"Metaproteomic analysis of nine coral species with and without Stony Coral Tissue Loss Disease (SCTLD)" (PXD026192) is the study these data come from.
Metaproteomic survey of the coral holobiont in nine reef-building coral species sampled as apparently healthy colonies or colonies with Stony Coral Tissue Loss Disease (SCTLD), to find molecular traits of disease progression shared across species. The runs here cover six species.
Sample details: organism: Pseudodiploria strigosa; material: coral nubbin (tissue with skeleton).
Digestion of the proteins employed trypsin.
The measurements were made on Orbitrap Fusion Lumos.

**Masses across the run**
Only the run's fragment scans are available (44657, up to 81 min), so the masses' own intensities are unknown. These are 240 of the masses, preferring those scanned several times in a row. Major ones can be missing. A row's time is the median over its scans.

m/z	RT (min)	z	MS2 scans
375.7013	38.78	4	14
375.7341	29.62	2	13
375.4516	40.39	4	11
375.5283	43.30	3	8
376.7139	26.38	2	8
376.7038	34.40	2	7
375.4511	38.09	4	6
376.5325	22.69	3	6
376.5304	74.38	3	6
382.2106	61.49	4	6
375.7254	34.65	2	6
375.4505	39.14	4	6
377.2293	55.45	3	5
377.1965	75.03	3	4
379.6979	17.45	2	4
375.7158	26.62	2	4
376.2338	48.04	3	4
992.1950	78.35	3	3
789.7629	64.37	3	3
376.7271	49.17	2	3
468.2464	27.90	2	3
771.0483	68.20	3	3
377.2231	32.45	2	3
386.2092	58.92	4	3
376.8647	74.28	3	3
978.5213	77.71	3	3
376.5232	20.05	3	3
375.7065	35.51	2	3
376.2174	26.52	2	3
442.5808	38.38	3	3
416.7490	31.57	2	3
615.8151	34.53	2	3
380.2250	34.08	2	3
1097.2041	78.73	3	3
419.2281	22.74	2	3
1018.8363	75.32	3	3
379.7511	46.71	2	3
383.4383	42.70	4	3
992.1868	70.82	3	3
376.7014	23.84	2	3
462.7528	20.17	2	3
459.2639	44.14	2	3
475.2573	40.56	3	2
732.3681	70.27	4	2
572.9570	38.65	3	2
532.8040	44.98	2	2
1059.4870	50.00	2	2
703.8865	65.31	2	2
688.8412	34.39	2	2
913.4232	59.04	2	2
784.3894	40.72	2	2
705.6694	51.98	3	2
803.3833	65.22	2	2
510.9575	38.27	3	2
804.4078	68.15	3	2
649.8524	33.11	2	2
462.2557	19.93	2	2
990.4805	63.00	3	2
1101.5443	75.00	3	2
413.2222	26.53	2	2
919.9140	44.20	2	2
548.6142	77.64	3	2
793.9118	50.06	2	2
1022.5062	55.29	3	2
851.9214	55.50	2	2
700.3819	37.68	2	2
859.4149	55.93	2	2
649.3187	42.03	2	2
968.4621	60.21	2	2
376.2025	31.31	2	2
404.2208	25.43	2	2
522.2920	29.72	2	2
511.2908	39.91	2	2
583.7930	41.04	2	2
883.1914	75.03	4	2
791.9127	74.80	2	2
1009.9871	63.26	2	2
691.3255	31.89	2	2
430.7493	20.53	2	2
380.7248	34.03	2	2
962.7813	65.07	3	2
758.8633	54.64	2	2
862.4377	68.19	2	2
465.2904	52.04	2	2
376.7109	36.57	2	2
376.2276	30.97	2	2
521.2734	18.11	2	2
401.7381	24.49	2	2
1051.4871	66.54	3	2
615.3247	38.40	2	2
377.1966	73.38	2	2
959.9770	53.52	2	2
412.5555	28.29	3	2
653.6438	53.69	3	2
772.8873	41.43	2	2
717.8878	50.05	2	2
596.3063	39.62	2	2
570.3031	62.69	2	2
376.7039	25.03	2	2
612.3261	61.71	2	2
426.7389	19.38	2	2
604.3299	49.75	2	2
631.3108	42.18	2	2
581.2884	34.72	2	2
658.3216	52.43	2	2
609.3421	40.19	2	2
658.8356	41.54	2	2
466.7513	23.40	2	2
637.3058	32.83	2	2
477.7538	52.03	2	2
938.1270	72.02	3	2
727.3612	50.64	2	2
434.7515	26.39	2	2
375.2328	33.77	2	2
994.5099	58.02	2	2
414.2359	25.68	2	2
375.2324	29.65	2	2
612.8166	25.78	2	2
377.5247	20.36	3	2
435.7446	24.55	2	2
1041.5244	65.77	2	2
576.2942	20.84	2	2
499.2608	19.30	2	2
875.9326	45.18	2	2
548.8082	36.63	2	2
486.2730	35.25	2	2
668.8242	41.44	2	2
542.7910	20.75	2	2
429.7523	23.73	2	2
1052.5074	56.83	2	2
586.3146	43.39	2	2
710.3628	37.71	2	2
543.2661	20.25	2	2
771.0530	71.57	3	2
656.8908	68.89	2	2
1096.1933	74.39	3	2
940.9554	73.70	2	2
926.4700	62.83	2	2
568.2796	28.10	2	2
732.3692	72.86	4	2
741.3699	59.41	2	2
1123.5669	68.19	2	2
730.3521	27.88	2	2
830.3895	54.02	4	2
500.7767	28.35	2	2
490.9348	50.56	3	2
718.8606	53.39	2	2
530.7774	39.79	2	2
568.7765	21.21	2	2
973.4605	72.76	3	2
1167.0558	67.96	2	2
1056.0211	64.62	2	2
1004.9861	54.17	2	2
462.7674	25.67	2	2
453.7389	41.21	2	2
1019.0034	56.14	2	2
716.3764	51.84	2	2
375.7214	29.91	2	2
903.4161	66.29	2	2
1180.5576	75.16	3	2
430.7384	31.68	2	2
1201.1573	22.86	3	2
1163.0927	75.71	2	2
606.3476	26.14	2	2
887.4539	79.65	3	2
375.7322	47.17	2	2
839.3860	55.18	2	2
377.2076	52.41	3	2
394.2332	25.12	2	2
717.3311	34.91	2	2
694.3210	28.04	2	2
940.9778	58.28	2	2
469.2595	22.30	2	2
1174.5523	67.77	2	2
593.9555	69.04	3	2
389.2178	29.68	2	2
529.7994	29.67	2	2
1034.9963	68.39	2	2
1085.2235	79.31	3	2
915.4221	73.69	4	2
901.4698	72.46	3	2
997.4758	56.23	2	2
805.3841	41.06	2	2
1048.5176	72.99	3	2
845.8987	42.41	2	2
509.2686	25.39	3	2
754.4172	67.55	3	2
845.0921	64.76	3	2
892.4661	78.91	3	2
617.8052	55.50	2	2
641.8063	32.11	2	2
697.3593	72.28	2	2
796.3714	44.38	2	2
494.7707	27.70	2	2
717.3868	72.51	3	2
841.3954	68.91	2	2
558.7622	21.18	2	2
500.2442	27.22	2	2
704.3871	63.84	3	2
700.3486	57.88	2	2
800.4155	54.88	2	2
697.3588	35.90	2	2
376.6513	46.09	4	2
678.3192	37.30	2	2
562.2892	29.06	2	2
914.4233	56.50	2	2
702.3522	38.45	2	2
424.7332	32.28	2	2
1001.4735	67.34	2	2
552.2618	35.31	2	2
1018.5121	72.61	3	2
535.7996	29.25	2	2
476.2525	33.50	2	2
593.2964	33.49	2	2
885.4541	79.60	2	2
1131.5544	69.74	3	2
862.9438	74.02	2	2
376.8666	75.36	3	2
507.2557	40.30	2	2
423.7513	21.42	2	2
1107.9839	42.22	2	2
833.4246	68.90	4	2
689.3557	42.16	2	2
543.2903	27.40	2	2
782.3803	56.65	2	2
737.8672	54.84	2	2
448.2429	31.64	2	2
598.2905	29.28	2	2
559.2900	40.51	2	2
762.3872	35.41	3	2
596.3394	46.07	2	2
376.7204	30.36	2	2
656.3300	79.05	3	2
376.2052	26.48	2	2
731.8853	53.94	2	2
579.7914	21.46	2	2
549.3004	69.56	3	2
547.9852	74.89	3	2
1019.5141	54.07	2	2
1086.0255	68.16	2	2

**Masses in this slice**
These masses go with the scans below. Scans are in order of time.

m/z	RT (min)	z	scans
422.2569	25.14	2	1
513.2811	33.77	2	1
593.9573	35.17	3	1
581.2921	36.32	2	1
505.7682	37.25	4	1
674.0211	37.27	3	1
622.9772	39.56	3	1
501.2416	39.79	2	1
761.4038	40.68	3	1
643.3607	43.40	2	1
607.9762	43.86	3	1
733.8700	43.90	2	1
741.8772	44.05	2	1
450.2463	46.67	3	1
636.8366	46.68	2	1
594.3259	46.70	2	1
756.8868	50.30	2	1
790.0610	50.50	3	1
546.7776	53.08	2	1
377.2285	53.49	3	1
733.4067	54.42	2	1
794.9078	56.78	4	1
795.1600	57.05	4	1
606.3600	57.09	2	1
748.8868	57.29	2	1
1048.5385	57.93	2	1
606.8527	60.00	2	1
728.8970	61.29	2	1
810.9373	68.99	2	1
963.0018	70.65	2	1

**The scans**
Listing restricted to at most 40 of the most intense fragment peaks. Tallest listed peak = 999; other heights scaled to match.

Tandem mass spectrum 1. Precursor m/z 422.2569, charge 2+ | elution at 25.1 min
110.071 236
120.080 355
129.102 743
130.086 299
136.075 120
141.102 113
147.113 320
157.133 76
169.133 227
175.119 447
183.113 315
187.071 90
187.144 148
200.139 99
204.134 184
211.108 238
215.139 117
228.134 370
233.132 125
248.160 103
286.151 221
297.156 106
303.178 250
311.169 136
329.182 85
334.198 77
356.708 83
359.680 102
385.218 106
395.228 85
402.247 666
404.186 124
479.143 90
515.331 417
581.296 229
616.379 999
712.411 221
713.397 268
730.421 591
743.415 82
Sequence: LNTLVQR
Match confidence: very high
Alternatives: nothing close
Identified fragments:
110.071 236 n/a
120.080 355 n/a
129.102 743 n/a
130.086 299 n/a
136.075 120 n/a
141.102 113 n/a
147.113 320 n/a
157.133 76 n/a
169.133 227 n/a
175.119 447 y1
183.113 315 n/a
187.071 90 n/a
187.144 148 internal-TL-CO
200.139 99 a2
204.134 184 n/a
211.108 238 b2-NH3
215.139 117 internal-TL
228.134 370 b2
233.132 125 n/a
248.160 103 n/a
286.151 221 y2-NH3
297.156 106 n/a
303.178 250 y2
311.169 136 b3-H2O
329.182 85 b3
334.198 77 n/a
356.708 83 y6-H2O^2+
359.680 102 n/a
385.218 106 y3-NH3
395.228 85 n/a
402.247 666 y3
404.186 124 n/a
479.143 90 n/a
515.331 417 y4
581.296 229 n/a
616.379 999 y5
712.411 221 y6-H2O
713.397 268 y6-NH3
730.421 591 y6
743.415 82 n/a

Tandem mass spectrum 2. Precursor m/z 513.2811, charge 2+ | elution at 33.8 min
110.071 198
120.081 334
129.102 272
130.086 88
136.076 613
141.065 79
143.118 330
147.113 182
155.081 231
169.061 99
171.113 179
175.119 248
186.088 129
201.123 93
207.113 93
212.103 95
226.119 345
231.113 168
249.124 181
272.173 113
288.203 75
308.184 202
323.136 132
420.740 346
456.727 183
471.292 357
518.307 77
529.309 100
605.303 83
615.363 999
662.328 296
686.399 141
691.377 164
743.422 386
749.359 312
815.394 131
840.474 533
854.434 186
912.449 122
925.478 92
Sequence: ANPGAPFVPR
Match confidence: very high
Alternatives: nothing close
Identified fragments:
110.071 198 n/a
120.081 334 imm(F)
129.102 272 n/a
130.086 88 n/a
136.076 613 n/a
141.065 79 n/a
143.118 330 n/a
147.113 182 n/a
155.081 231 internal-PG
169.061 99 b2-NH3
171.113 179 n/a
175.119 248 y1
186.088 129 b2
201.123 93 n/a
207.113 93 n/a
212.103 95 internal-NP
226.119 345 internal-PGA
231.113 168 n/a
249.124 181 n/a
272.173 113 y2
288.203 75 n/a
308.184 202 y5^2+
323.136 132 b4-NH3
420.740 346 y8^2+
456.727 183 n/a
471.292 357 n/a
518.307 77 y4
529.309 100 n/a
605.303 83 n/a
615.363 999 y5
662.328 296 n/a
686.399 141 y6
691.377 164 n/a
743.422 386 y7
749.359 312 n/a
815.394 131 n/a
840.474 533 y8
854.434 186 n/a
912.449 122 n/a
925.478 92 n/a

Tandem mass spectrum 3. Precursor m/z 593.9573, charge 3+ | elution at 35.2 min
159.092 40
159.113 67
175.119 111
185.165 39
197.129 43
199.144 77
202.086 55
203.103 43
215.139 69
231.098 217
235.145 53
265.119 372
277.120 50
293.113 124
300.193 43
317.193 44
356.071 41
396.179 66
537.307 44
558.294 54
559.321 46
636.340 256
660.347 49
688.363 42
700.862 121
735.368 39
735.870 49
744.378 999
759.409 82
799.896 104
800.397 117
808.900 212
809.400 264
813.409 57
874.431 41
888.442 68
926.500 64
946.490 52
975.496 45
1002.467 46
Sequence: YESEGVARAEELEAAR
Match confidence: low
Alternatives: YESEGVARAEEIEAAR, low
Leucine and isoleucine cannot be told apart here.
Identified fragments under the best match:
159.092 40 n/a
159.113 67 n/a
175.119 111 y1
185.165 39 n/a
197.129 43 n/a
199.144 77 n/a
202.086 55 n/a
203.103 43 n/a
215.139 69 n/a
231.098 217 n/a
235.145 53 n/a
265.119 372 a2
277.120 50 n/a
293.113 124 b2
300.193 43 n/a
317.193 44 y3
356.071 41 n/a
396.179 66 n/a
537.307 44 n/a
558.294 54 y10^2+
559.321 46 y5
636.340 256 y12^2+
660.347 49 n/a
688.363 42 y6
700.862 121 y13^2+
735.368 39 y14-H2O^2+
735.870 49 y14-NH3^2+
744.378 999 y14^2+
759.409 82 n/a
799.896 104 y15-H2O^2+
800.397 117 y15-H2O^2+ 13C
808.900 212 y15^2+
809.400 264 y15^2+ 13C
813.409 57 n/a
874.431 41 n/a
888.442 68 y8
926.500 64 n/a
946.490 52 n/a
975.496 45 n/a
1002.467 46 n/a

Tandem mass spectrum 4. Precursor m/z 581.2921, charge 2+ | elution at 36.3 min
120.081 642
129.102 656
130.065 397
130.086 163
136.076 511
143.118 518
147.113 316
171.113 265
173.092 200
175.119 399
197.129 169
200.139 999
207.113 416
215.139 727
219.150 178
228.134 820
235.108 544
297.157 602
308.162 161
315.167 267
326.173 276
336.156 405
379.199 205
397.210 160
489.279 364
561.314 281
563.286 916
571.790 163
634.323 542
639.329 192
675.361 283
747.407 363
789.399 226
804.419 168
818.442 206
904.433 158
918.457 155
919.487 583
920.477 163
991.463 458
Sequence: GLSDNWSQVR
Match confidence: high
Alternatives: nothing close
Identified fragments:
120.081 642 n/a
129.102 656 n/a
130.065 397 n/a
130.086 163 n/a
136.076 511 n/a
143.118 518 a2
147.113 316 n/a
171.113 265 b2
173.092 200 n/a
175.119 399 y1
197.129 169 n/a
200.139 999 n/a
207.113 416 n/a
215.139 727 n/a
219.150 178 n/a
228.134 820 n/a
235.108 544 n/a
297.157 602 n/a
308.162 161 n/a
315.167 267 n/a
326.173 276 n/a
336.156 405 n/a
379.199 205 n/a
397.210 160 n/a
489.279 364 y4
561.314 281 n/a
563.286 916 n/a
571.790 163 n/a
634.323 542 n/a
639.329 192 n/a
675.361 283 y5
747.407 363 n/a
789.399 226 y6
804.419 168 n/a
818.442 206 n/a
904.433 158 y7
918.457 155 n/a
919.487 583 n/a
920.477 163 n/a
991.463 458 y8
Likely interfering peptide: EITALAPSTMK (2+), giving y1 147.11, y3 379.20, y5 563.29, y6 634.32, y7 747.41, y8 818.44

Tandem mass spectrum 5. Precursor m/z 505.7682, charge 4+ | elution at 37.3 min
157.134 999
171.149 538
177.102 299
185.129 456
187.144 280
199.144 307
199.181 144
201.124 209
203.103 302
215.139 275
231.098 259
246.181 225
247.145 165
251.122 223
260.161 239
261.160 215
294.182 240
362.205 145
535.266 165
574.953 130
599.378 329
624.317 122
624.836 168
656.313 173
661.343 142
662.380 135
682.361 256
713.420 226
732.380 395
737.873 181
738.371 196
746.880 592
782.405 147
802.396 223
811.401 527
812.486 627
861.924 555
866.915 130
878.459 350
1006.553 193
Sequence: ALLTEEDLEKSETAKNTK
Match confidence: very high
Alternatives: nothing close
Identified fragments:
157.134 999 a2
171.149 538 n/a
177.102 299 n/a
185.129 456 b2
187.144 280 internal-LT-CO
199.144 307 n/a
199.181 144 n/a
201.124 209 n/a
203.103 302 internal-TE-CO
215.139 275 internal-LT
231.098 259 internal-TE
246.181 225 n/a
247.145 165 n/a
251.122 223 n/a
260.161 239 n/a
261.160 215 n/a
294.182 240 n/a
362.205 145 y3
535.266 165 n/a
574.953 130 y15^3+
599.378 329 n/a
624.317 122 n/a
624.836 168 n/a
656.313 173 n/a
661.343 142 n/a
662.380 135 y6
682.361 256 y12^2+
713.420 226 n/a
732.380 395 n/a
737.873 181 y13-H2O^2+
738.371 196 y13-NH3^2+
746.880 592 y13^2+
782.405 147 n/a
802.396 223 y14-H2O^2+
811.401 527 y14^2+
812.486 627 n/a
861.924 555 y15^2+
866.915 130 n/a
878.459 350 y8
1006.553 193 y9

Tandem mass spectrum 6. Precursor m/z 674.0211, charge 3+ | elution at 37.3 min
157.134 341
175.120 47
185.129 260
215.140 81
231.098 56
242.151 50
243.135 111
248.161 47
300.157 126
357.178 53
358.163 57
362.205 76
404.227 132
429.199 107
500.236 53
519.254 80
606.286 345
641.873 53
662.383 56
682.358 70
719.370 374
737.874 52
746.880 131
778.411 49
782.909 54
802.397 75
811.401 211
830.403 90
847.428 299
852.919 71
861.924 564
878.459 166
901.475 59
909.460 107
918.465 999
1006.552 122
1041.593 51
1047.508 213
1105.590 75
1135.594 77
Same neutral mass as scan 5, in a different charge state and at about the same time. The peaks in common include that scan's y3, y6, y8, y9, y12^2+, y13^2+, y14^2+ and y15^2+.
Sequence: ALLTEEDLEKSETAKNTK
Match confidence: very high
Alternatives: nothing close
Identified fragments:
157.134 341 a2
175.120 47 n/a
185.129 260 b2
215.140 81 internal-LT
231.098 56 internal-TE
242.151 50 n/a
243.135 111 internal-LE
248.161 47 y2
300.157 126 n/a
357.178 53 n/a
358.163 57 internal-EDL
362.205 76 y3
404.227 132 n/a
429.199 107 n/a
500.236 53 n/a
519.254 80 n/a
606.286 345 n/a
641.873 53 n/a
662.383 56 y6
682.358 70 y12^2+
719.370 374 n/a
737.874 52 y13-H2O^2+
746.880 131 y13^2+
778.411 49 n/a
782.909 54 n/a
802.397 75 y14-H2O^2+
811.401 211 y14^2+
830.403 90 n/a
847.428 299 n/a
852.919 71 y15-H2O^2+
861.924 564 y15^2+
878.459 166 y8
901.475 59 n/a
909.460 107 y16-H2O^2+
918.465 999 y16^2+
1006.552 122 y9
1041.593 51 n/a
1047.508 213 n/a
1105.590 75 n/a
1135.594 77 y10
Likely interfering peptide: ADLEAQLSDASAR (2+), giving y1 175.12, b3 300.16, y4 404.23, b4 429.20, b5 500.24, y5 519.25, y6 606.29, y7 719.37, y8 847.43, y10 1047.51

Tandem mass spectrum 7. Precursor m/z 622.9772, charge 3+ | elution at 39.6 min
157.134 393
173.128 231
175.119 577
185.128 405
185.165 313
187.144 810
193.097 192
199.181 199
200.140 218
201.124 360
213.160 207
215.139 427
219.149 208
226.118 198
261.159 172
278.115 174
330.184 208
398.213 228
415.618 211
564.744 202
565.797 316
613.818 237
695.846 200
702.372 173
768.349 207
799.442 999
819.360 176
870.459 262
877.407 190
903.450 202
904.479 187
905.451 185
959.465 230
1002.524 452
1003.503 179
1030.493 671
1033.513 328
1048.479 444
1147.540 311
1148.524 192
Sequence: IAEYNKVTQEYEHNK at M+1
Match confidence: moderate
Alternatives: IAEYN(deam)KVTQEYEHNK, very low
The extra dalton could be deamidation or an isotope peak.
Identified fragments under the best match:
157.134 393 a2
173.128 231 n/a
175.119 577 n/a
185.128 405 b2
185.165 313 n/a
187.144 810 n/a
193.097 192 n/a
199.181 199 n/a
200.140 218 n/a
201.124 360 n/a
213.160 207 n/a
215.139 427 n/a
219.149 208 n/a
226.118 198 n/a
261.159 172 y2
278.115 174 n/a
330.184 208 n/a
398.213 228 y3
415.618 211 n/a
564.744 202 n/a
565.797 316 n/a
613.818 237 n/a
695.846 200 n/a
702.372 173 n/a
768.349 207 y12-NH3^2+
799.442 999 n/a
819.360 176 y6
870.459 262 n/a
877.407 190 n/a
903.450 202 n/a
904.479 187 n/a
905.451 185 n/a
959.465 230 n/a
1002.524 452 n/a
1003.503 179 n/a
1030.493 671 n/a
1033.513 328 n/a
1048.479 444 y8
1147.540 311 y9
1148.524 192 n/a

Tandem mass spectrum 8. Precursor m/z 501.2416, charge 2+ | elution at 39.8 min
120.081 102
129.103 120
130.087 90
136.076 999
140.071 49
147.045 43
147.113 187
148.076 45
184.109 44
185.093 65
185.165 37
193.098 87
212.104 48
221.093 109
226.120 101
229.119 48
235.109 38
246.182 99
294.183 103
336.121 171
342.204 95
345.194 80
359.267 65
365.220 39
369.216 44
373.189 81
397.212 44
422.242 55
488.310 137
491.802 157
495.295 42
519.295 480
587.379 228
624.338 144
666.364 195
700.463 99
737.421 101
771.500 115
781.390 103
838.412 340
Sequence: YGDFPGAFK
Match confidence: very high
Alternatives: nothing close
Identified fragments:
120.081 102 imm(F)
129.103 120 y1-H2O
130.087 90 y1-NH3
136.076 999 imm(Y)
140.071 49 n/a
147.045 43 n/a
147.113 187 y1
148.076 45 n/a
184.109 44 n/a
185.093 65 n/a
185.165 37 n/a
193.098 87 a2
212.104 48 n/a
221.093 109 b2
226.120 101 internal-PGA
229.119 48 n/a
235.109 38 n/a
246.182 99 n/a
294.183 103 y2
336.121 171 b3
342.204 95 n/a
345.194 80 n/a
359.267 65 n/a
365.220 39 y3
369.216 44 n/a
373.189 81 internal-FPGA
397.212 44 n/a
422.242 55 y4
488.310 137 n/a
491.802 157 n/a
495.295 42 n/a
519.295 480 y5
587.379 228 n/a
624.338 144 n/a
666.364 195 y6
700.463 99 n/a
737.421 101 n/a
771.500 115 n/a
781.390 103 y7
838.412 340 y8

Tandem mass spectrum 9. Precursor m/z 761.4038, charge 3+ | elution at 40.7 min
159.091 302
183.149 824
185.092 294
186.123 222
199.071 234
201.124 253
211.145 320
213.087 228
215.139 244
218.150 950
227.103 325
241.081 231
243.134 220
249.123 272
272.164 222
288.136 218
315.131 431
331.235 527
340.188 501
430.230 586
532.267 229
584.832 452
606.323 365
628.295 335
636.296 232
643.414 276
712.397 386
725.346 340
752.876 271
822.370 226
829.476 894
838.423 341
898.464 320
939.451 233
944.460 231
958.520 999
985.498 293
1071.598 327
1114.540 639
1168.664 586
Sequence: VKAVNAEGESEPLEADQAIIAK
Match confidence: high
Alternatives: nothing close
Identified fragments:
159.091 302 n/a
183.149 824 n/a
185.092 294 n/a
186.123 222 n/a
199.071 234 n/a
201.124 253 y2-NH3
211.145 320 b2-NH3
213.087 228 n/a
215.139 244 internal-LE-CO
218.150 950 y2
227.103 325 internal-EP
241.081 231 n/a
243.134 220 internal-LE
249.123 272 n/a
272.164 222 n/a
288.136 218 n/a
315.131 431 internal-NAE
331.235 527 y3
340.188 501 internal-EPL
430.230 586 n/a
532.267 229 n/a
584.832 452 y11^2+
606.323 365 n/a
628.295 335 n/a
636.296 232 n/a
643.414 276 y6
712.397 386 b7
725.346 340 n/a
752.876 271 n/a
822.370 226 n/a
829.476 894 y8
838.423 341 n/a
898.464 320 b9
939.451 233 n/a
944.460 231 n/a
958.520 999 y9
985.498 293 b10
1071.598 327 y10
1114.540 639 b11
1168.664 586 y11

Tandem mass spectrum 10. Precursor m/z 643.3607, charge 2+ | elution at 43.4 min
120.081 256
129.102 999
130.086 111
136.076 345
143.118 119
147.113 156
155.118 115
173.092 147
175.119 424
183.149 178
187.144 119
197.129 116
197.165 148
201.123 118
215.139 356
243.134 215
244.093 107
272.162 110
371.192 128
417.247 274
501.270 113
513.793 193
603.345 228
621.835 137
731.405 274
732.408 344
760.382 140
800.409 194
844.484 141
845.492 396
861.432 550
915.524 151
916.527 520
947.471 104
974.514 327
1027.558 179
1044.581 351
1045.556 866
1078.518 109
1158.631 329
Sequence: LEQALQSVLER
Match confidence: very high
Alternatives: nothing close
Identified fragments:
120.081 256 n/a
129.102 999 n/a
130.086 111 n/a
136.076 345 n/a
143.118 119 n/a
147.113 156 n/a
155.118 115 n/a
173.092 147 n/a
175.119 424 y1
183.149 178 n/a
187.144 119 n/a
197.129 116 n/a
197.165 148 n/a
201.123 118 n/a
215.139 356 a2
243.134 215 b2
244.093 107 n/a
272.162 110 n/a
371.192 128 b3
417.247 274 y3
501.270 113 n/a
513.793 193 n/a
603.345 228 y5
621.835 137 n/a
731.405 274 y6
732.408 344 n/a
760.382 140 n/a
800.409 194 n/a
844.484 141 y7
845.492 396 n/a
861.432 550 n/a
915.524 151 y8
916.527 520 n/a
947.471 104 n/a
974.514 327 n/a
1027.558 179 n/a
1044.581 351 n/a
1045.556 866 n/a
1078.518 109 n/a
1158.631 329 n/a

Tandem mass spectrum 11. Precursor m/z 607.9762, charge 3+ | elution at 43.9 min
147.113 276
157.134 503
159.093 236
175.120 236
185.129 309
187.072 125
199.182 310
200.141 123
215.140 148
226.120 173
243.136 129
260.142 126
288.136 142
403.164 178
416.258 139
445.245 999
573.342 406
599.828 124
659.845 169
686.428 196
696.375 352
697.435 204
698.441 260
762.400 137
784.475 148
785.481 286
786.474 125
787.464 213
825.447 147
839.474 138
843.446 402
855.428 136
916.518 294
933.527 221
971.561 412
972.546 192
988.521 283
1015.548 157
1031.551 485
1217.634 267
Sequence: unknown

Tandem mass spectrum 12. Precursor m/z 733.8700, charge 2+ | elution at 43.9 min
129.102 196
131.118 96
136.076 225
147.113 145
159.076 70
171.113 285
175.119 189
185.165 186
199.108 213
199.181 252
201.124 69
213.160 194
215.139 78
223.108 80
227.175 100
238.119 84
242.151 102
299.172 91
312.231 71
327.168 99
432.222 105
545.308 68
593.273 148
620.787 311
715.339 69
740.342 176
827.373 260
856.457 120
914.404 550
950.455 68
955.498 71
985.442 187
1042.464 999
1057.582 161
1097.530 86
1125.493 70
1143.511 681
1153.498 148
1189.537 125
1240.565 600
Sequence: LLPTGASSFSEAMR
Match confidence: very high
Alternatives: nothing close
Identified fragments:
129.102 196 n/a
131.118 96 n/a
136.076 225 n/a
147.113 145 n/a
159.076 70 internal-TG
171.113 285 internal-PT-CO
175.119 189 y1
185.165 186 n/a
199.108 213 internal-PT
199.181 252 a2
201.124 69 n/a
213.160 194 n/a
215.139 78 n/a
223.108 80 n/a
227.175 100 b2
238.119 84 n/a
242.151 102 n/a
299.172 91 n/a
312.231 71 n/a
327.168 99 internal-PTGA
432.222 105 n/a
545.308 68 n/a
593.273 148 y5
620.787 311 y12^2+
715.339 69 n/a
740.342 176 y6
827.373 260 y7
856.457 120 b9-H2O
914.404 550 y8
950.455 68 n/a
955.498 71 n/a
985.442 187 y9
1042.464 999 y10
1057.582 161 n/a
1097.530 86 n/a
1125.493 70 y11-H2O
1143.511 681 y11
1153.498 148 n/a
1189.537 125 n/a
1240.565 600 y12

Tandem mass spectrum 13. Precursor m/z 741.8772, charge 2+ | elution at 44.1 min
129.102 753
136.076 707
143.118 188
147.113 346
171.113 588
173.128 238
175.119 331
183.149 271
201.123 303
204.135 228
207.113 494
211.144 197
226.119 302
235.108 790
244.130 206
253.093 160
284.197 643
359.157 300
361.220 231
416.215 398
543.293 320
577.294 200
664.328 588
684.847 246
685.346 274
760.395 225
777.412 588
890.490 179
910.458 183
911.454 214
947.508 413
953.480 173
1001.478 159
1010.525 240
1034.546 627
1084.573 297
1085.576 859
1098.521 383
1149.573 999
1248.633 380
Sequence: YAVDSGLLSTDVSR
Match confidence: very high
Alternatives: nothing close
Identified fragments:
129.102 753 n/a
136.076 707 imm(Y)
143.118 188 internal-AV-CO
147.113 346 n/a
171.113 588 internal-AV
173.128 238 internal-LS-CO
175.119 331 y1
183.149 271 n/a
201.123 303 internal-LS
204.135 228 n/a
207.113 494 a2
211.144 197 n/a
226.119 302 n/a
235.108 790 b2
244.130 206 n/a
253.093 160 n/a
284.197 643 internal-GLL
359.157 300 internal-VDSG
361.220 231 y3
416.215 398 n/a
543.293 320 n/a
577.294 200 y5
664.328 588 y6
684.847 246 n/a
685.346 274 n/a
760.395 225 y7-NH3
777.412 588 y7
890.490 179 y8
910.458 183 n/a
911.454 214 n/a
947.508 413 y9
953.480 173 n/a
1001.478 159 n/a
1010.525 240 n/a
1034.546 627 y10
1084.573 297 n/a
1085.576 859 n/a
1098.521 383 n/a
1149.573 999 y11
1248.633 380 y12

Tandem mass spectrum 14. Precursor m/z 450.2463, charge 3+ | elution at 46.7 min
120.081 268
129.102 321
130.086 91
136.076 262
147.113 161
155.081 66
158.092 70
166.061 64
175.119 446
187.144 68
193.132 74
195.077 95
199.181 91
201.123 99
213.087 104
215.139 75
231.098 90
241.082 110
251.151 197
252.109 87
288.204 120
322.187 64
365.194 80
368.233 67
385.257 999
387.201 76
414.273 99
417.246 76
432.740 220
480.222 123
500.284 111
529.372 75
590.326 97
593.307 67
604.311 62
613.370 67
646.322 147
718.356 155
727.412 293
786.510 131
Sequence: KKM(ox)PLLTESER at M+1
Match confidence: very low
Alternatives: VAGLQM(ox)TLTELR at M+1, very low
The fragments do not clearly separate these candidates.
Identified fragments under the best match:
120.081 268 n/a
129.102 321 b2^2+
130.086 91 n/a
136.076 262 n/a
147.113 161 n/a
155.081 66 n/a
158.092 70 y1-NH3
166.061 64 n/a
175.119 446 y1
187.144 68 n/a
193.132 74 n/a
195.077 95 n/a
199.181 91 n/a
201.123 99 n/a
213.087 104 n/a
215.139 75 n/a
231.098 90 n/a
241.082 110 n/a
251.151 197 b4^2+
252.109 87 y4-NH3^2+
288.204 120 n/a
322.187 64 n/a
365.194 80 n/a
368.233 67 n/a
385.257 999 n/a
387.201 76 b3-NH3
414.273 99 n/a
417.246 76 n/a
432.740 220 n/a
480.222 123 n/a
500.284 111 n/a
529.372 75 n/a
590.326 97 n/a
593.307 67 n/a
604.311 62 n/a
613.370 67 n/a
646.322 147 n/a
718.356 155 n/a
727.412 293 n/a
786.510 131 n/a

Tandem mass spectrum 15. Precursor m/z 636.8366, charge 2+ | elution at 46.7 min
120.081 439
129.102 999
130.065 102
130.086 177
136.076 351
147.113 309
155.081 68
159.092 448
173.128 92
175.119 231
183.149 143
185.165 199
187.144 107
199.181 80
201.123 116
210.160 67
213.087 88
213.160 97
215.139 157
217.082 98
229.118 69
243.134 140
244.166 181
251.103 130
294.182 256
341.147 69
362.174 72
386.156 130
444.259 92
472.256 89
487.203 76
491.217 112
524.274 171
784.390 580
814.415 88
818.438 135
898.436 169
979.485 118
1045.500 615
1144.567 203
Sequence: KVFNPYTEFK
Match confidence: very high
Alternatives: nothing close
Identified fragments:
120.081 439 imm(F)
129.102 999 y1-H2O
130.065 102 n/a
130.086 177 y1-NH3
136.076 351 imm(Y)
147.113 309 y1
155.081 68 n/a
159.092 448 n/a
173.128 92 n/a
175.119 231 n/a
183.149 143 n/a
185.165 199 n/a
187.144 107 n/a
199.181 80 n/a
201.123 116 n/a
210.160 67 b2-H2O
213.087 88 n/a
213.160 97 n/a
215.139 157 n/a
217.082 98 n/a
229.118 69 n/a
243.134 140 n/a
244.166 181 n/a
251.103 130 n/a
294.182 256 y2
341.147 69 n/a
362.174 72 internal-PYT
386.156 130 n/a
444.259 92 n/a
472.256 89 b4-NH3
487.203 76 n/a
491.217 112 internal-PYTE
524.274 171 y4
784.390 580 y6
814.415 88 n/a
818.438 135 n/a
898.436 169 y7
979.485 118 b8
1045.500 615 y8
1144.567 203 y9

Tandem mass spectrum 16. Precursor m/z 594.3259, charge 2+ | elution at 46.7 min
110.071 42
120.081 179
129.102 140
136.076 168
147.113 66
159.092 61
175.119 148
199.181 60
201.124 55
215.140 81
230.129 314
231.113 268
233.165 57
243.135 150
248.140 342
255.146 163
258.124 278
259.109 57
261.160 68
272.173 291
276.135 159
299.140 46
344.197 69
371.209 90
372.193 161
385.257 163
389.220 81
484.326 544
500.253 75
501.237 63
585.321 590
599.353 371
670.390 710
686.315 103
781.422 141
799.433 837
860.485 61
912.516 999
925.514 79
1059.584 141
Sequence: QFLEADVLPR
Match confidence: very high
Alternatives: nothing close
Identified fragments:
110.071 42 n/a
120.081 179 imm(F)
129.102 140 n/a
136.076 168 n/a
147.113 66 n/a
159.092 61 n/a
175.119 148 y1
199.181 60 n/a
201.124 55 n/a
215.140 81 internal-LE-CO
230.129 314 n/a
231.113 268 n/a
233.165 57 internal-FL-CO
243.135 150 internal-LE
248.140 342 a2
255.146 163 y2-NH3
258.124 278 b2-H2O
259.109 57 b2-NH3
261.160 68 internal-FL
272.173 291 y2
276.135 159 b2
299.140 46 n/a
344.197 69 n/a
371.209 90 b3-H2O
372.193 161 b3-NH3
385.257 163 y3
389.220 81 b3
484.326 544 y4
500.253 75 b4-H2O
501.237 63 b4-NH3
585.321 590 precursor-H2O^2+
599.353 371 y5
670.390 710 y6
686.315 103 b6-H2O
781.422 141 y7-H2O
799.433 837 y7
860.485 61 n/a
912.516 999 y8
925.514 79 n/a
1059.584 141 y9

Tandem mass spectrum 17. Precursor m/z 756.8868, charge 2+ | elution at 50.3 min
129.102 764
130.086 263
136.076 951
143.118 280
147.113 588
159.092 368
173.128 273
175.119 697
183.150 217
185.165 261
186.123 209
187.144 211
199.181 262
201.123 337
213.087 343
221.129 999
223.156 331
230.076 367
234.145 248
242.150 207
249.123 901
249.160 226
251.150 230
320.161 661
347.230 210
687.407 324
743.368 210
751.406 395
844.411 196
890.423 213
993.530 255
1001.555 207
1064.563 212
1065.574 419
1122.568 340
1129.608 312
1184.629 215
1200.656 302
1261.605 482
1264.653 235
Sequence: TFAAEEISAM(ox)VLSK
Match confidence: very high
Alternatives: nothing close
Identified fragments:
129.102 764 y1-H2O
130.086 263 y1-NH3
136.076 951 n/a
143.118 280 n/a
147.113 588 y1
159.092 368 n/a
173.128 273 n/a
175.119 697 n/a
183.150 217 n/a
185.165 261 n/a
186.123 209 n/a
187.144 211 n/a
199.181 262 n/a
201.123 337 n/a
213.087 343 n/a
221.129 999 a2
223.156 331 n/a
230.076 367 n/a
234.145 248 y2
242.150 207 n/a
249.123 901 b2
249.160 226 n/a
251.150 230 n/a
320.161 661 b3
347.230 210 y3
687.407 324 y7-CH4SO
743.368 210 n/a
751.406 395 y7
844.411 196 n/a
890.423 213 n/a
993.530 255 y9
1001.555 207 n/a
1064.563 212 n/a
1065.574 419 n/a
1122.568 340 y10
1129.608 312 y11-CH4SO
1184.629 215 n/a
1200.656 302 y12-CH4SO
1261.605 482 b12-H2O
1264.653 235 y12

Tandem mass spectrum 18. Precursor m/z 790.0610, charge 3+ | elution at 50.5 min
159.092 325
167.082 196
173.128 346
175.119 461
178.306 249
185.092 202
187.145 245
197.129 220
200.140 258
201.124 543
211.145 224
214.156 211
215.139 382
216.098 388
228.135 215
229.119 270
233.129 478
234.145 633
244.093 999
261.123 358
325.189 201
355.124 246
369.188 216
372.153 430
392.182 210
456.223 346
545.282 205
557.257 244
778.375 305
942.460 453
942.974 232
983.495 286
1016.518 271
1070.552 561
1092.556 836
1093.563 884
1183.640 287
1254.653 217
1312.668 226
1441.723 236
Sequence: DQQLTNLNEEISHQEELISK
Match confidence: high
Alternatives: nothing close
Identified fragments:
159.092 325 n/a
167.082 196 n/a
173.128 346 n/a
175.119 461 n/a
178.306 249 n/a
185.092 202 n/a
187.145 245 n/a
197.129 220 n/a
200.140 258 n/a
201.124 543 n/a
211.145 224 n/a
214.156 211 n/a
215.139 382 n/a
216.098 388 a2
228.135 215 n/a
229.119 270 n/a
233.129 478 n/a
234.145 633 y2
244.093 999 b2
261.123 358 n/a
325.189 201 n/a
355.124 246 b3-NH3
369.188 216 n/a
372.153 430 b3
392.182 210 n/a
456.223 346 n/a
545.282 205 n/a
557.257 244 n/a
778.375 305 y13^2+
942.460 453 y16^2+
942.974 232 n/a
983.495 286 n/a
1016.518 271 n/a
1070.552 561 y9
1092.556 836 n/a
1093.563 884 n/a
1183.640 287 y10
1254.653 217 n/a
1312.668 226 y11
1441.723 236 y12

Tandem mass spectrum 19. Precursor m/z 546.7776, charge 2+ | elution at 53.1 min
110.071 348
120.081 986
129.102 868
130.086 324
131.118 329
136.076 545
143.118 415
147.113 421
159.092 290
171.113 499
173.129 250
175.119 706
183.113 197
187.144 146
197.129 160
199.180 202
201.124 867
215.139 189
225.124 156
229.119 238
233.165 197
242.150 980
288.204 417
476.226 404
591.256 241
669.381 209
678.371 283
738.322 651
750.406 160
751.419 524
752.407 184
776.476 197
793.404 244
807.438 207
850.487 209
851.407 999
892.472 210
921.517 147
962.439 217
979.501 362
Sequence: LQLFDWDR
Match confidence: very high
Alternatives: nothing close
Identified fragments:
110.071 348 n/a
120.081 986 imm(F)
129.102 868 n/a
130.086 324 n/a
131.118 329 n/a
136.076 545 n/a
143.118 415 n/a
147.113 421 n/a
159.092 290 imm(W)
171.113 499 n/a
173.129 250 n/a
175.119 706 y1
183.113 197 n/a
187.144 146 n/a
197.129 160 n/a
199.180 202 n/a
201.124 867 n/a
215.139 189 n/a
225.124 156 b2-NH3
229.119 238 n/a
233.165 197 n/a
242.150 980 b2
288.204 417 n/a
476.226 404 y3
591.256 241 y4
669.381 209 n/a
678.371 283 n/a
738.322 651 y5
750.406 160 n/a
751.419 524 n/a
752.407 184 n/a
776.476 197 n/a
793.404 244 n/a
807.438 207 n/a
850.487 209 n/a
851.407 999 y6
892.472 210 n/a
921.517 147 n/a
962.439 217 y7-NH3
979.501 362 n/a

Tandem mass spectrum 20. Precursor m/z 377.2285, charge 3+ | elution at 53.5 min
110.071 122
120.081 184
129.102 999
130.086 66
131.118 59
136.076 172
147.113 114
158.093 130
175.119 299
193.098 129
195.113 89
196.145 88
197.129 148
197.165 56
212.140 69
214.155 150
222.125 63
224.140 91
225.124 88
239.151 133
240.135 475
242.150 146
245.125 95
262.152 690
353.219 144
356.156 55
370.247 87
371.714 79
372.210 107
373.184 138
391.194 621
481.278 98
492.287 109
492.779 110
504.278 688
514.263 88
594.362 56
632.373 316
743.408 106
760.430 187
Sequence: KQIQKLESR
Match confidence: very high
Alternatives: nothing close
Identified fragments:
110.071 122 n/a
120.081 184 b2-H2O^2+
129.102 999 n/a
130.086 66 n/a
131.118 59 n/a
136.076 172 n/a
147.113 114 n/a
158.093 130 y1-NH3
175.119 299 y1
193.098 129 n/a
195.113 89 n/a
196.145 88 n/a
197.129 148 n/a
197.165 56 n/a
212.140 69 n/a
214.155 150 internal-QI-CO
222.125 63 n/a
224.140 91 n/a
225.124 88 n/a
239.151 133 b2-H2O
240.135 475 b2-NH3
242.150 146 internal-QI
245.125 95 y2-NH3
262.152 690 y2
353.219 144 b3-NH3
356.156 55 n/a
370.247 87 b3
371.714 79 y6-H2O^2+
372.210 107 y6-NH3^2+
373.184 138 y3-H2O
391.194 621 y3
481.278 98 b4-NH3
492.287 109 y8-H2O^2+
492.779 110 y8-NH3^2+
504.278 688 y4
514.263 88 n/a
594.362 56 n/a
632.373 316 y5
743.408 106 y6-NH3
760.430 187 y6

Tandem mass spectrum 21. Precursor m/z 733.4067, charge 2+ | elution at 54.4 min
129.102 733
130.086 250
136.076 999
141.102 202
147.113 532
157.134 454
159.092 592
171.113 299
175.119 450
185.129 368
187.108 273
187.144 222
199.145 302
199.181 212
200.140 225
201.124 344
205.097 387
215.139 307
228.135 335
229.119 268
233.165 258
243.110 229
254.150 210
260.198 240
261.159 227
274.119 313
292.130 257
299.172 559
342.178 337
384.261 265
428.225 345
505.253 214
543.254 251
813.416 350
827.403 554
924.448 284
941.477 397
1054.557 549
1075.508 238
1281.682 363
Sequence: LAGGLLQENYFLK
Match confidence: very high
Alternatives: nothing close
Identified fragments:
129.102 733 y1-H2O
130.086 250 y1-NH3
136.076 999 imm(Y)
141.102 202 n/a
147.113 532 y1
157.134 454 a2
159.092 592 n/a
171.113 299 n/a
175.119 450 n/a
185.129 368 b2
187.108 273 n/a
187.144 222 n/a
199.145 302 n/a
199.181 212 n/a
200.140 225 n/a
201.124 344 n/a
205.097 387 n/a
215.139 307 n/a
228.135 335 internal-GGL
229.119 268 n/a
233.165 258 n/a
243.110 229 n/a
254.150 210 n/a
260.198 240 y2
261.159 227 n/a
274.119 313 n/a
292.130 257 n/a
299.172 559 b4
342.178 337 n/a
384.261 265 n/a
428.225 345 n/a
505.253 214 n/a
543.254 251 n/a
813.416 350 y6
827.403 554 n/a
924.448 284 y7-NH3
941.477 397 y7
1054.557 549 y8
1075.508 238 n/a
1281.682 363 y11

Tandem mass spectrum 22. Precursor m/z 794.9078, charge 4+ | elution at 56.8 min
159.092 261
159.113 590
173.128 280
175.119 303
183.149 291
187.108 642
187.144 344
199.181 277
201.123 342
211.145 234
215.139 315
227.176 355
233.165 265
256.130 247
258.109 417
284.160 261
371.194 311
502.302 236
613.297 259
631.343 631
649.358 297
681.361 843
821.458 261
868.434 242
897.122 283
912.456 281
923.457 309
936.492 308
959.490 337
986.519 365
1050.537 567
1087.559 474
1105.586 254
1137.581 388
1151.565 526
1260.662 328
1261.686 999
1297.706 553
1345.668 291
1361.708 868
Sequence: VSSTLSSLEGELKGTYYPLTGM(ox)SKEVQQK
Match confidence: high
Alternatives: nothing close
Identified fragments:
159.092 261 n/a
159.113 590 a2
173.128 280 n/a
175.119 303 n/a
183.149 291 n/a
187.108 642 b2
187.144 344 n/a
199.181 277 n/a
201.123 342 n/a
211.145 234 n/a
215.139 315 n/a
227.176 355 n/a
233.165 265 n/a
256.130 247 b3-H2O
258.109 417 n/a
284.160 261 n/a
371.194 311 n/a
502.302 236 y4
613.297 259 n/a
631.343 631 y5
649.358 297 y12-CH4SO^2+
681.361 843 y12^2+
821.458 261 n/a
868.434 242 n/a
897.122 283 y24^3+
912.456 281 n/a
923.457 309 y16^2+
936.492 308 n/a
959.490 337 n/a
986.519 365 n/a
1050.537 567 y9
1087.559 474 n/a
1105.586 254 n/a
1137.581 388 n/a
1151.565 526 y10
1260.662 328 n/a
1261.686 999 n/a
1297.706 553 n/a
1345.668 291 n/a
1361.708 868 y12

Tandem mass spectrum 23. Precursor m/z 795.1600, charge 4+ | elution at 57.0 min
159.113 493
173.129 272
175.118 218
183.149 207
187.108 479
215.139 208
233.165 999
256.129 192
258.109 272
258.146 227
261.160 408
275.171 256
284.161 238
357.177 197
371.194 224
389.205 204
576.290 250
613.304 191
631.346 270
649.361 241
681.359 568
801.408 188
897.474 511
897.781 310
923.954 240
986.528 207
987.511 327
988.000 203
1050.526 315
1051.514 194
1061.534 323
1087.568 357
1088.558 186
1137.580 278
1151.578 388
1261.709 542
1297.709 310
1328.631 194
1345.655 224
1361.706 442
Sequence: VSSTLSSLEGELKGTYYPLTGM(ox)SKEVQQK at M+1
Match confidence: high
Alternatives: nothing close
Identified fragments:
159.113 493 a2
173.129 272 n/a
175.118 218 n/a
183.149 207 n/a
187.108 479 b2
215.139 208 n/a
233.165 999 n/a
256.129 192 b3-H2O
258.109 272 n/a
258.146 227 y2-NH3
261.160 408 n/a
275.171 256 y2
284.161 238 n/a
357.177 197 b4-H2O
371.194 224 n/a
389.205 204 internal-SSTL
576.290 250 y10^2+
613.304 191 n/a
631.346 270 y5
649.361 241 y12-CH4SO^2+
681.359 568 y12^2+
801.408 188 y21^3+
897.474 511 n/a
897.781 310 n/a
923.954 240 n/a
986.528 207 y9-CH4SO
987.511 327 y17^2+
988.000 203 n/a
1050.526 315 y9
1051.514 194 n/a
1061.534 323 n/a
1087.568 357 y10-CH4SO
1088.558 186 n/a
1137.580 278 n/a
1151.578 388 y10
1261.709 542 n/a
1297.709 310 y12-CH4SO
1328.631 194 n/a
1345.655 224 n/a
1361.706 442 y12

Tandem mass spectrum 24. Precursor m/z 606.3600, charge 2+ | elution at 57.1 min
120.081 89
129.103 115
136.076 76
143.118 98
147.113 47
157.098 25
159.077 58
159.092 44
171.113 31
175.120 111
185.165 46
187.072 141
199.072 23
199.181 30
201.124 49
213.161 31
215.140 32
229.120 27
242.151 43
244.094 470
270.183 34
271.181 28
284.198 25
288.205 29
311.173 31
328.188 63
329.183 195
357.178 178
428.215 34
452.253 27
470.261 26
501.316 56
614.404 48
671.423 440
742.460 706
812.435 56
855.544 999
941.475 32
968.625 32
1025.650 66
Sequence: DAGIIAGLNVLR
Match confidence: very high
Alternatives: nothing close
Identified fragments:
120.081 89 n/a
129.103 115 n/a
136.076 76 n/a
143.118 98 internal-GI-CO
147.113 47 n/a
157.098 25 n/a
159.077 58 a2
159.092 44 n/a
171.113 31 internal-GI
175.120 111 y1
185.165 46 internal-VL-CO
187.072 141 b2
199.072 23 n/a
199.181 30 n/a
201.124 49 n/a
213.161 31 internal-VL
215.140 32 n/a
229.120 27 n/a
242.151 43 internal-AGI
244.094 470 b3
270.183 34 n/a
271.181 28 n/a
284.198 25 internal-GII
288.205 29 y2
311.173 31 n/a
328.188 63 n/a
329.183 195 a4
357.178 178 b4
428.215 34 n/a
452.253 27 b5-H2O
470.261 26 b5
501.316 56 y4
614.404 48 y5
671.423 440 y6
742.460 706 y7
812.435 56 n/a
855.544 999 y8
941.475 32 n/a
968.625 32 y9
1025.650 66 y10

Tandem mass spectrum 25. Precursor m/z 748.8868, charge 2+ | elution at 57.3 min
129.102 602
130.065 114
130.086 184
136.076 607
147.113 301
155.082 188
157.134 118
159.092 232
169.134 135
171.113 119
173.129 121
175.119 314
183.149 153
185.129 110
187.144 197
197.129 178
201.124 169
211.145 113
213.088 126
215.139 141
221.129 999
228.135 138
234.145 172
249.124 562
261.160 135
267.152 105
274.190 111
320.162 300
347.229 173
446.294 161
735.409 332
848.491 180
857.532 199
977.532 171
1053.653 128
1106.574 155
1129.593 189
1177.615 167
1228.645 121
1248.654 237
Against scan 17, this peptide measures about 16.00 Da lighter. Recurring here: that scan's b2, b3, y1, y2 and y3. Shifted by that mass: that scan's y7 to 735.41, y9 to 977.53, y10 to 1106.57, y12 to 1248.65.
Sequence: TFAAEEISAMVLSK
Match confidence: very high
Alternatives: nothing close
Identified fragments:
129.102 602 y1-H2O
130.065 114 n/a
130.086 184 y1-NH3
136.076 607 n/a
147.113 301 y1
155.082 188 n/a
157.134 118 n/a
159.092 232 n/a
169.134 135 n/a
171.113 119 n/a
173.129 121 internal-IS-CO
175.119 314 n/a
183.149 153 n/a
185.129 110 n/a
187.144 197 n/a
197.129 178 n/a
201.124 169 internal-IS
211.145 113 n/a
213.088 126 n/a
215.139 141 n/a
221.129 999 a2
228.135 138 n/a
234.145 172 y2
249.124 562 b2
261.160 135 n/a
267.152 105 n/a
274.190 111 n/a
320.162 300 b3
347.229 173 y3
446.294 161 y4
735.409 332 y7
848.491 180 y8
857.532 199 n/a
977.532 171 y9
1053.653 128 n/a
1106.574 155 y10
1129.593 189 n/a
1177.615 167 y11
1228.645 121 n/a
1248.654 237 y12

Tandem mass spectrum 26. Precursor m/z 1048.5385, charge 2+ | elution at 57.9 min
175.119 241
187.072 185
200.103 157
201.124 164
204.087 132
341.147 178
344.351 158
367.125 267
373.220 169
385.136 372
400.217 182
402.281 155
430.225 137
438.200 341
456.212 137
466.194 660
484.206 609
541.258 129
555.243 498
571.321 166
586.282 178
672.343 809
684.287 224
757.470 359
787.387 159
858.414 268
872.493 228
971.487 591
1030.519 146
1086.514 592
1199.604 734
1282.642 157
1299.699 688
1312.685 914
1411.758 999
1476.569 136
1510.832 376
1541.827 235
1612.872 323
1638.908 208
Sequence: (pyro)-QADSVAELGEQIDNLQRVK
Match confidence: high
Alternatives: nothing close
Identified fragments:
175.119 241 n/a
187.072 185 n/a
200.103 157 n/a
201.124 164 n/a
204.087 132 n/a
341.147 178 n/a
344.351 158 n/a
367.125 267 b4-H2O
373.220 169 n/a
385.136 372 b4
400.217 182 n/a
402.281 155 y3
430.225 137 n/a
438.200 341 n/a
456.212 137 a5
466.194 660 b5-H2O
484.206 609 b5
541.258 129 n/a
555.243 498 b6
571.321 166 n/a
586.282 178 n/a
672.343 809 n/a
684.287 224 b7
757.470 359 y6
787.387 159 n/a
858.414 268 n/a
872.493 228 y7
971.487 591 n/a
1030.519 146 n/a
1086.514 592 n/a
1199.604 734 n/a
1282.642 157 n/a
1299.699 688 y11
1312.685 914 n/a
1411.758 999 n/a
1476.569 136 n/a
1510.832 376 n/a
1541.827 235 y13
1612.872 323 y14
1638.908 208 n/a

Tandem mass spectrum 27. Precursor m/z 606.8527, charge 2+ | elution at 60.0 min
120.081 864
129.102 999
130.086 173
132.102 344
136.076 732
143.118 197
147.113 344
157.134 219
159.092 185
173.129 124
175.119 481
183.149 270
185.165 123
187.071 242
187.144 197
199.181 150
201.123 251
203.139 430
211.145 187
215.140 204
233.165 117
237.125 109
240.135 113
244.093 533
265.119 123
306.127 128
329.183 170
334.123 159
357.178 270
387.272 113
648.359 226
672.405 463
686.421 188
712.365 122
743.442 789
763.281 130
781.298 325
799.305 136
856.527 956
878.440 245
Relative to scan 24, this peptide measures about 0.99 Da heavier. Shared peaks include that scan's b2, b3, b4 and y1. Shifted by that mass: that scan's y6 to 672.41, y7 to 743.44, y8 to 856.53.
Sequence: DAGIIAGLN(deam)VLR
Match confidence: high
Alternatives: nothing close
Identified fragments:
120.081 864 n/a
129.102 999 n/a
130.086 173 n/a
132.102 344 n/a
136.076 732 n/a
143.118 197 n/a
147.113 344 n/a
157.134 219 n/a
159.092 185 n/a
173.129 124 n/a
175.119 481 y1
183.149 270 n/a
185.165 123 n/a
187.071 242 b2
187.144 197 n/a
199.181 150 n/a
201.123 251 n/a
203.139 430 n/a
211.145 187 n/a
215.140 204 n/a
233.165 117 n/a
237.125 109 n/a
240.135 113 n/a
244.093 533 b3
265.119 123 n/a
306.127 128 n/a
329.183 170 a4
334.123 159 n/a
357.178 270 b4
387.272 113 y3
648.359 226 n/a
672.405 463 y6
686.421 188 n/a
712.365 122 n/a
743.442 789 y7
763.281 130 n/a
781.298 325 n/a
799.305 136 n/a
856.527 956 y8
878.440 245 n/a

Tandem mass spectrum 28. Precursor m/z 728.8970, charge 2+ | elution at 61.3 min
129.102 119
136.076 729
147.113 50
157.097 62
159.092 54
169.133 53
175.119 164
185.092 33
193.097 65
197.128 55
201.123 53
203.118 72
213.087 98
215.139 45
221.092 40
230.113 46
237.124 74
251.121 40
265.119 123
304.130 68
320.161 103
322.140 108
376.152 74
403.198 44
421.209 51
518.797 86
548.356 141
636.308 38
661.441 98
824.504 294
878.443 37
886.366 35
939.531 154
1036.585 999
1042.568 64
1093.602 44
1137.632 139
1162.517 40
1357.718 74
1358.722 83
Sequence: VGYTPDYIFLLR
Match confidence: very high
Alternatives: nothing close
Identified fragments:
129.102 119 a2
136.076 729 imm(Y)
147.113 50 n/a
157.097 62 b2
159.092 54 n/a
169.133 53 n/a
175.119 164 y1
185.092 33 internal-PD-CO
193.097 65 internal-GY-CO
197.128 55 n/a
201.123 53 n/a
203.118 72 n/a
213.087 98 internal-PD
215.139 45 n/a
221.092 40 internal-GY
230.113 46 n/a
237.124 74 internal-YT-CO
251.121 40 n/a
265.119 123 internal-YT
304.130 68 internal-GYT-H2O
320.161 103 b3
322.140 108 internal-GYT
376.152 74 internal-PDY
403.198 44 b4-H2O
421.209 51 b4
518.797 86 y8^2+
548.356 141 y4
636.308 38 internal-PDYIF
661.441 98 y5
824.504 294 y6
878.443 37 n/a
886.366 35 n/a
939.531 154 y7
1036.585 999 y8
1042.568 64 n/a
1093.602 44 n/a
1137.632 139 y9
1162.517 40 n/a
1357.718 74 y11
1358.722 83 y11 13C

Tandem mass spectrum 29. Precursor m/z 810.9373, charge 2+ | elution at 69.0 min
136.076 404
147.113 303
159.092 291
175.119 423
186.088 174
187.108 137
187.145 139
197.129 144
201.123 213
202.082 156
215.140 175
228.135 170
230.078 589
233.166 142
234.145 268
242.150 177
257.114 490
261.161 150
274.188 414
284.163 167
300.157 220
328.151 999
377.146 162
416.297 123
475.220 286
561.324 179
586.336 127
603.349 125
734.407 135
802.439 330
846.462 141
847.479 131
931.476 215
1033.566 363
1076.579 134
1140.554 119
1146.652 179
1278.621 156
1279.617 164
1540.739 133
Sequence: (ac)-VDAFLGTWKLVDSK
Match confidence: very high
Alternatives: nothing close
Identified fragments:
136.076 404 n/a
147.113 303 y1
159.092 291 imm(W)
175.119 423 n/a
186.088 174 n/a
187.108 137 n/a
187.145 139 n/a
197.129 144 n/a
201.123 213 n/a
202.082 156 n/a
215.140 175 n/a
228.135 170 n/a
230.078 589 n/a
233.166 142 n/a
234.145 268 y2
242.150 177 n/a
257.114 490 b2
261.161 150 n/a
274.188 414 n/a
284.163 167 n/a
300.157 220 a3
328.151 999 b3
377.146 162 n/a
416.297 123 n/a
475.220 286 b4
561.324 179 y5
586.336 127 n/a
603.349 125 n/a
734.407 135 n/a
802.439 330 n/a
846.462 141 n/a
847.479 131 n/a
931.476 215 n/a
1033.566 363 y9
1076.579 134 n/a
1140.554 119 n/a
1146.652 179 y10
1278.621 156 n/a
1279.617 164 n/a
1540.739 133 n/a

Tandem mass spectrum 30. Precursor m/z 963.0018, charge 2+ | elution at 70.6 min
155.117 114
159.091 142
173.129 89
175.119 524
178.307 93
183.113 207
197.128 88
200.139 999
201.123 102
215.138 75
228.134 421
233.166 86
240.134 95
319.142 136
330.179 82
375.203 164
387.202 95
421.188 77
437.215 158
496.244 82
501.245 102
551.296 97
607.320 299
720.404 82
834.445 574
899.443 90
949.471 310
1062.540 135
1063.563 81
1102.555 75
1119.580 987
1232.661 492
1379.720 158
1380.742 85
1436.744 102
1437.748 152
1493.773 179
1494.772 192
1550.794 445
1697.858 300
Sequence: NIFGGGFLGLDNIGLFDR
Match confidence: low
Alternatives: NIFGGGFLGLDNIGIFDR, low
Leucine and isoleucine cannot be told apart here.
Identified fragments under the best match:
155.117 114 n/a
159.091 142 n/a
173.129 89 n/a
175.119 524 y1
178.307 93 n/a
183.113 207 n/a
197.128 88 n/a
200.139 999 a2
201.123 102 n/a
215.138 75 n/a
228.134 421 b2
233.166 86 n/a
240.134 95 n/a
319.142 136 internal-FGGG
330.179 82 n/a
375.203 164 b3
387.202 95 n/a
421.188 77 n/a
437.215 158 y3
496.244 82 n/a
501.245 102 n/a
551.296 97 n/a
607.320 299 y5
720.404 82 y6
834.445 574 y7
899.443 90 n/a
949.471 310 y8
1062.540 135 n/a
1063.563 81 n/a
1102.555 75 y10-NH3
1119.580 987 y10
1232.661 492 y11
1379.720 158 y12
1380.742 85 n/a
1436.744 102 y13
1437.748 152 y13 13C
1493.773 179 y14
1494.772 192 y14 13C
1550.794 445 y15
1697.858 300 y16

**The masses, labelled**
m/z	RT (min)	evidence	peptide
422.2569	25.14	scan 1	LNTLVQR
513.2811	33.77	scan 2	ANPGAPFVPR
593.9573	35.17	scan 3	YESEGVARAEELEAAR (I or L uncertain)
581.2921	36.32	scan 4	GLSDNWSQVR
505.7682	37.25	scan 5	ALLTEEDLEKSETAKNTK
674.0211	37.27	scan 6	ALLTEEDLEKSETAKNTK
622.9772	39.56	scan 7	IAEYNKVTQEYEHNK at M+1 (uncertain)
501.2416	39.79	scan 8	YGDFPGAFK
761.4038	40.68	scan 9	VKAVNAEGESEPLEADQAIIAK
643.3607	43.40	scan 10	LEQALQSVLER
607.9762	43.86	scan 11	unknown
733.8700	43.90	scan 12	LLPTGASSFSEAMR
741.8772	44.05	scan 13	YAVDSGLLSTDVSR
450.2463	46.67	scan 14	KKM(ox)PLLTESER at M+1 (only a guess)
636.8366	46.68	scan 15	KVFNPYTEFK
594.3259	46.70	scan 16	QFLEADVLPR
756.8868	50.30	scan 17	TFAAEEISAM(ox)VLSK
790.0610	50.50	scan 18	DQQLTNLNEEISHQEELISK
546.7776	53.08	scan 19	LQLFDWDR
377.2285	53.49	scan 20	KQIQKLESR
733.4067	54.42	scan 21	LAGGLLQENYFLK
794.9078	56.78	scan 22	VSSTLSSLEGELKGTYYPLTGM(ox)SKEVQQK
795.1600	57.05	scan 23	VSSTLSSLEGELKGTYYPLTGM(ox)SKEVQQK at M+1
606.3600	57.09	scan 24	DAGIIAGLNVLR
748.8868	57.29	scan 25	TFAAEEISAMVLSK
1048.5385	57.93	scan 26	(pyro)-QADSVAELGEQIDNLQRVK
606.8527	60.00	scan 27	DAGIIAGLN(deam)VLR
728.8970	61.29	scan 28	VGYTPDYIFLLR
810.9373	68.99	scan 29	(ac)-VDAFLGTWKLVDSK
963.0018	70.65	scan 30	NIFGGGFLGLDNIGLFDR (I or L uncertain)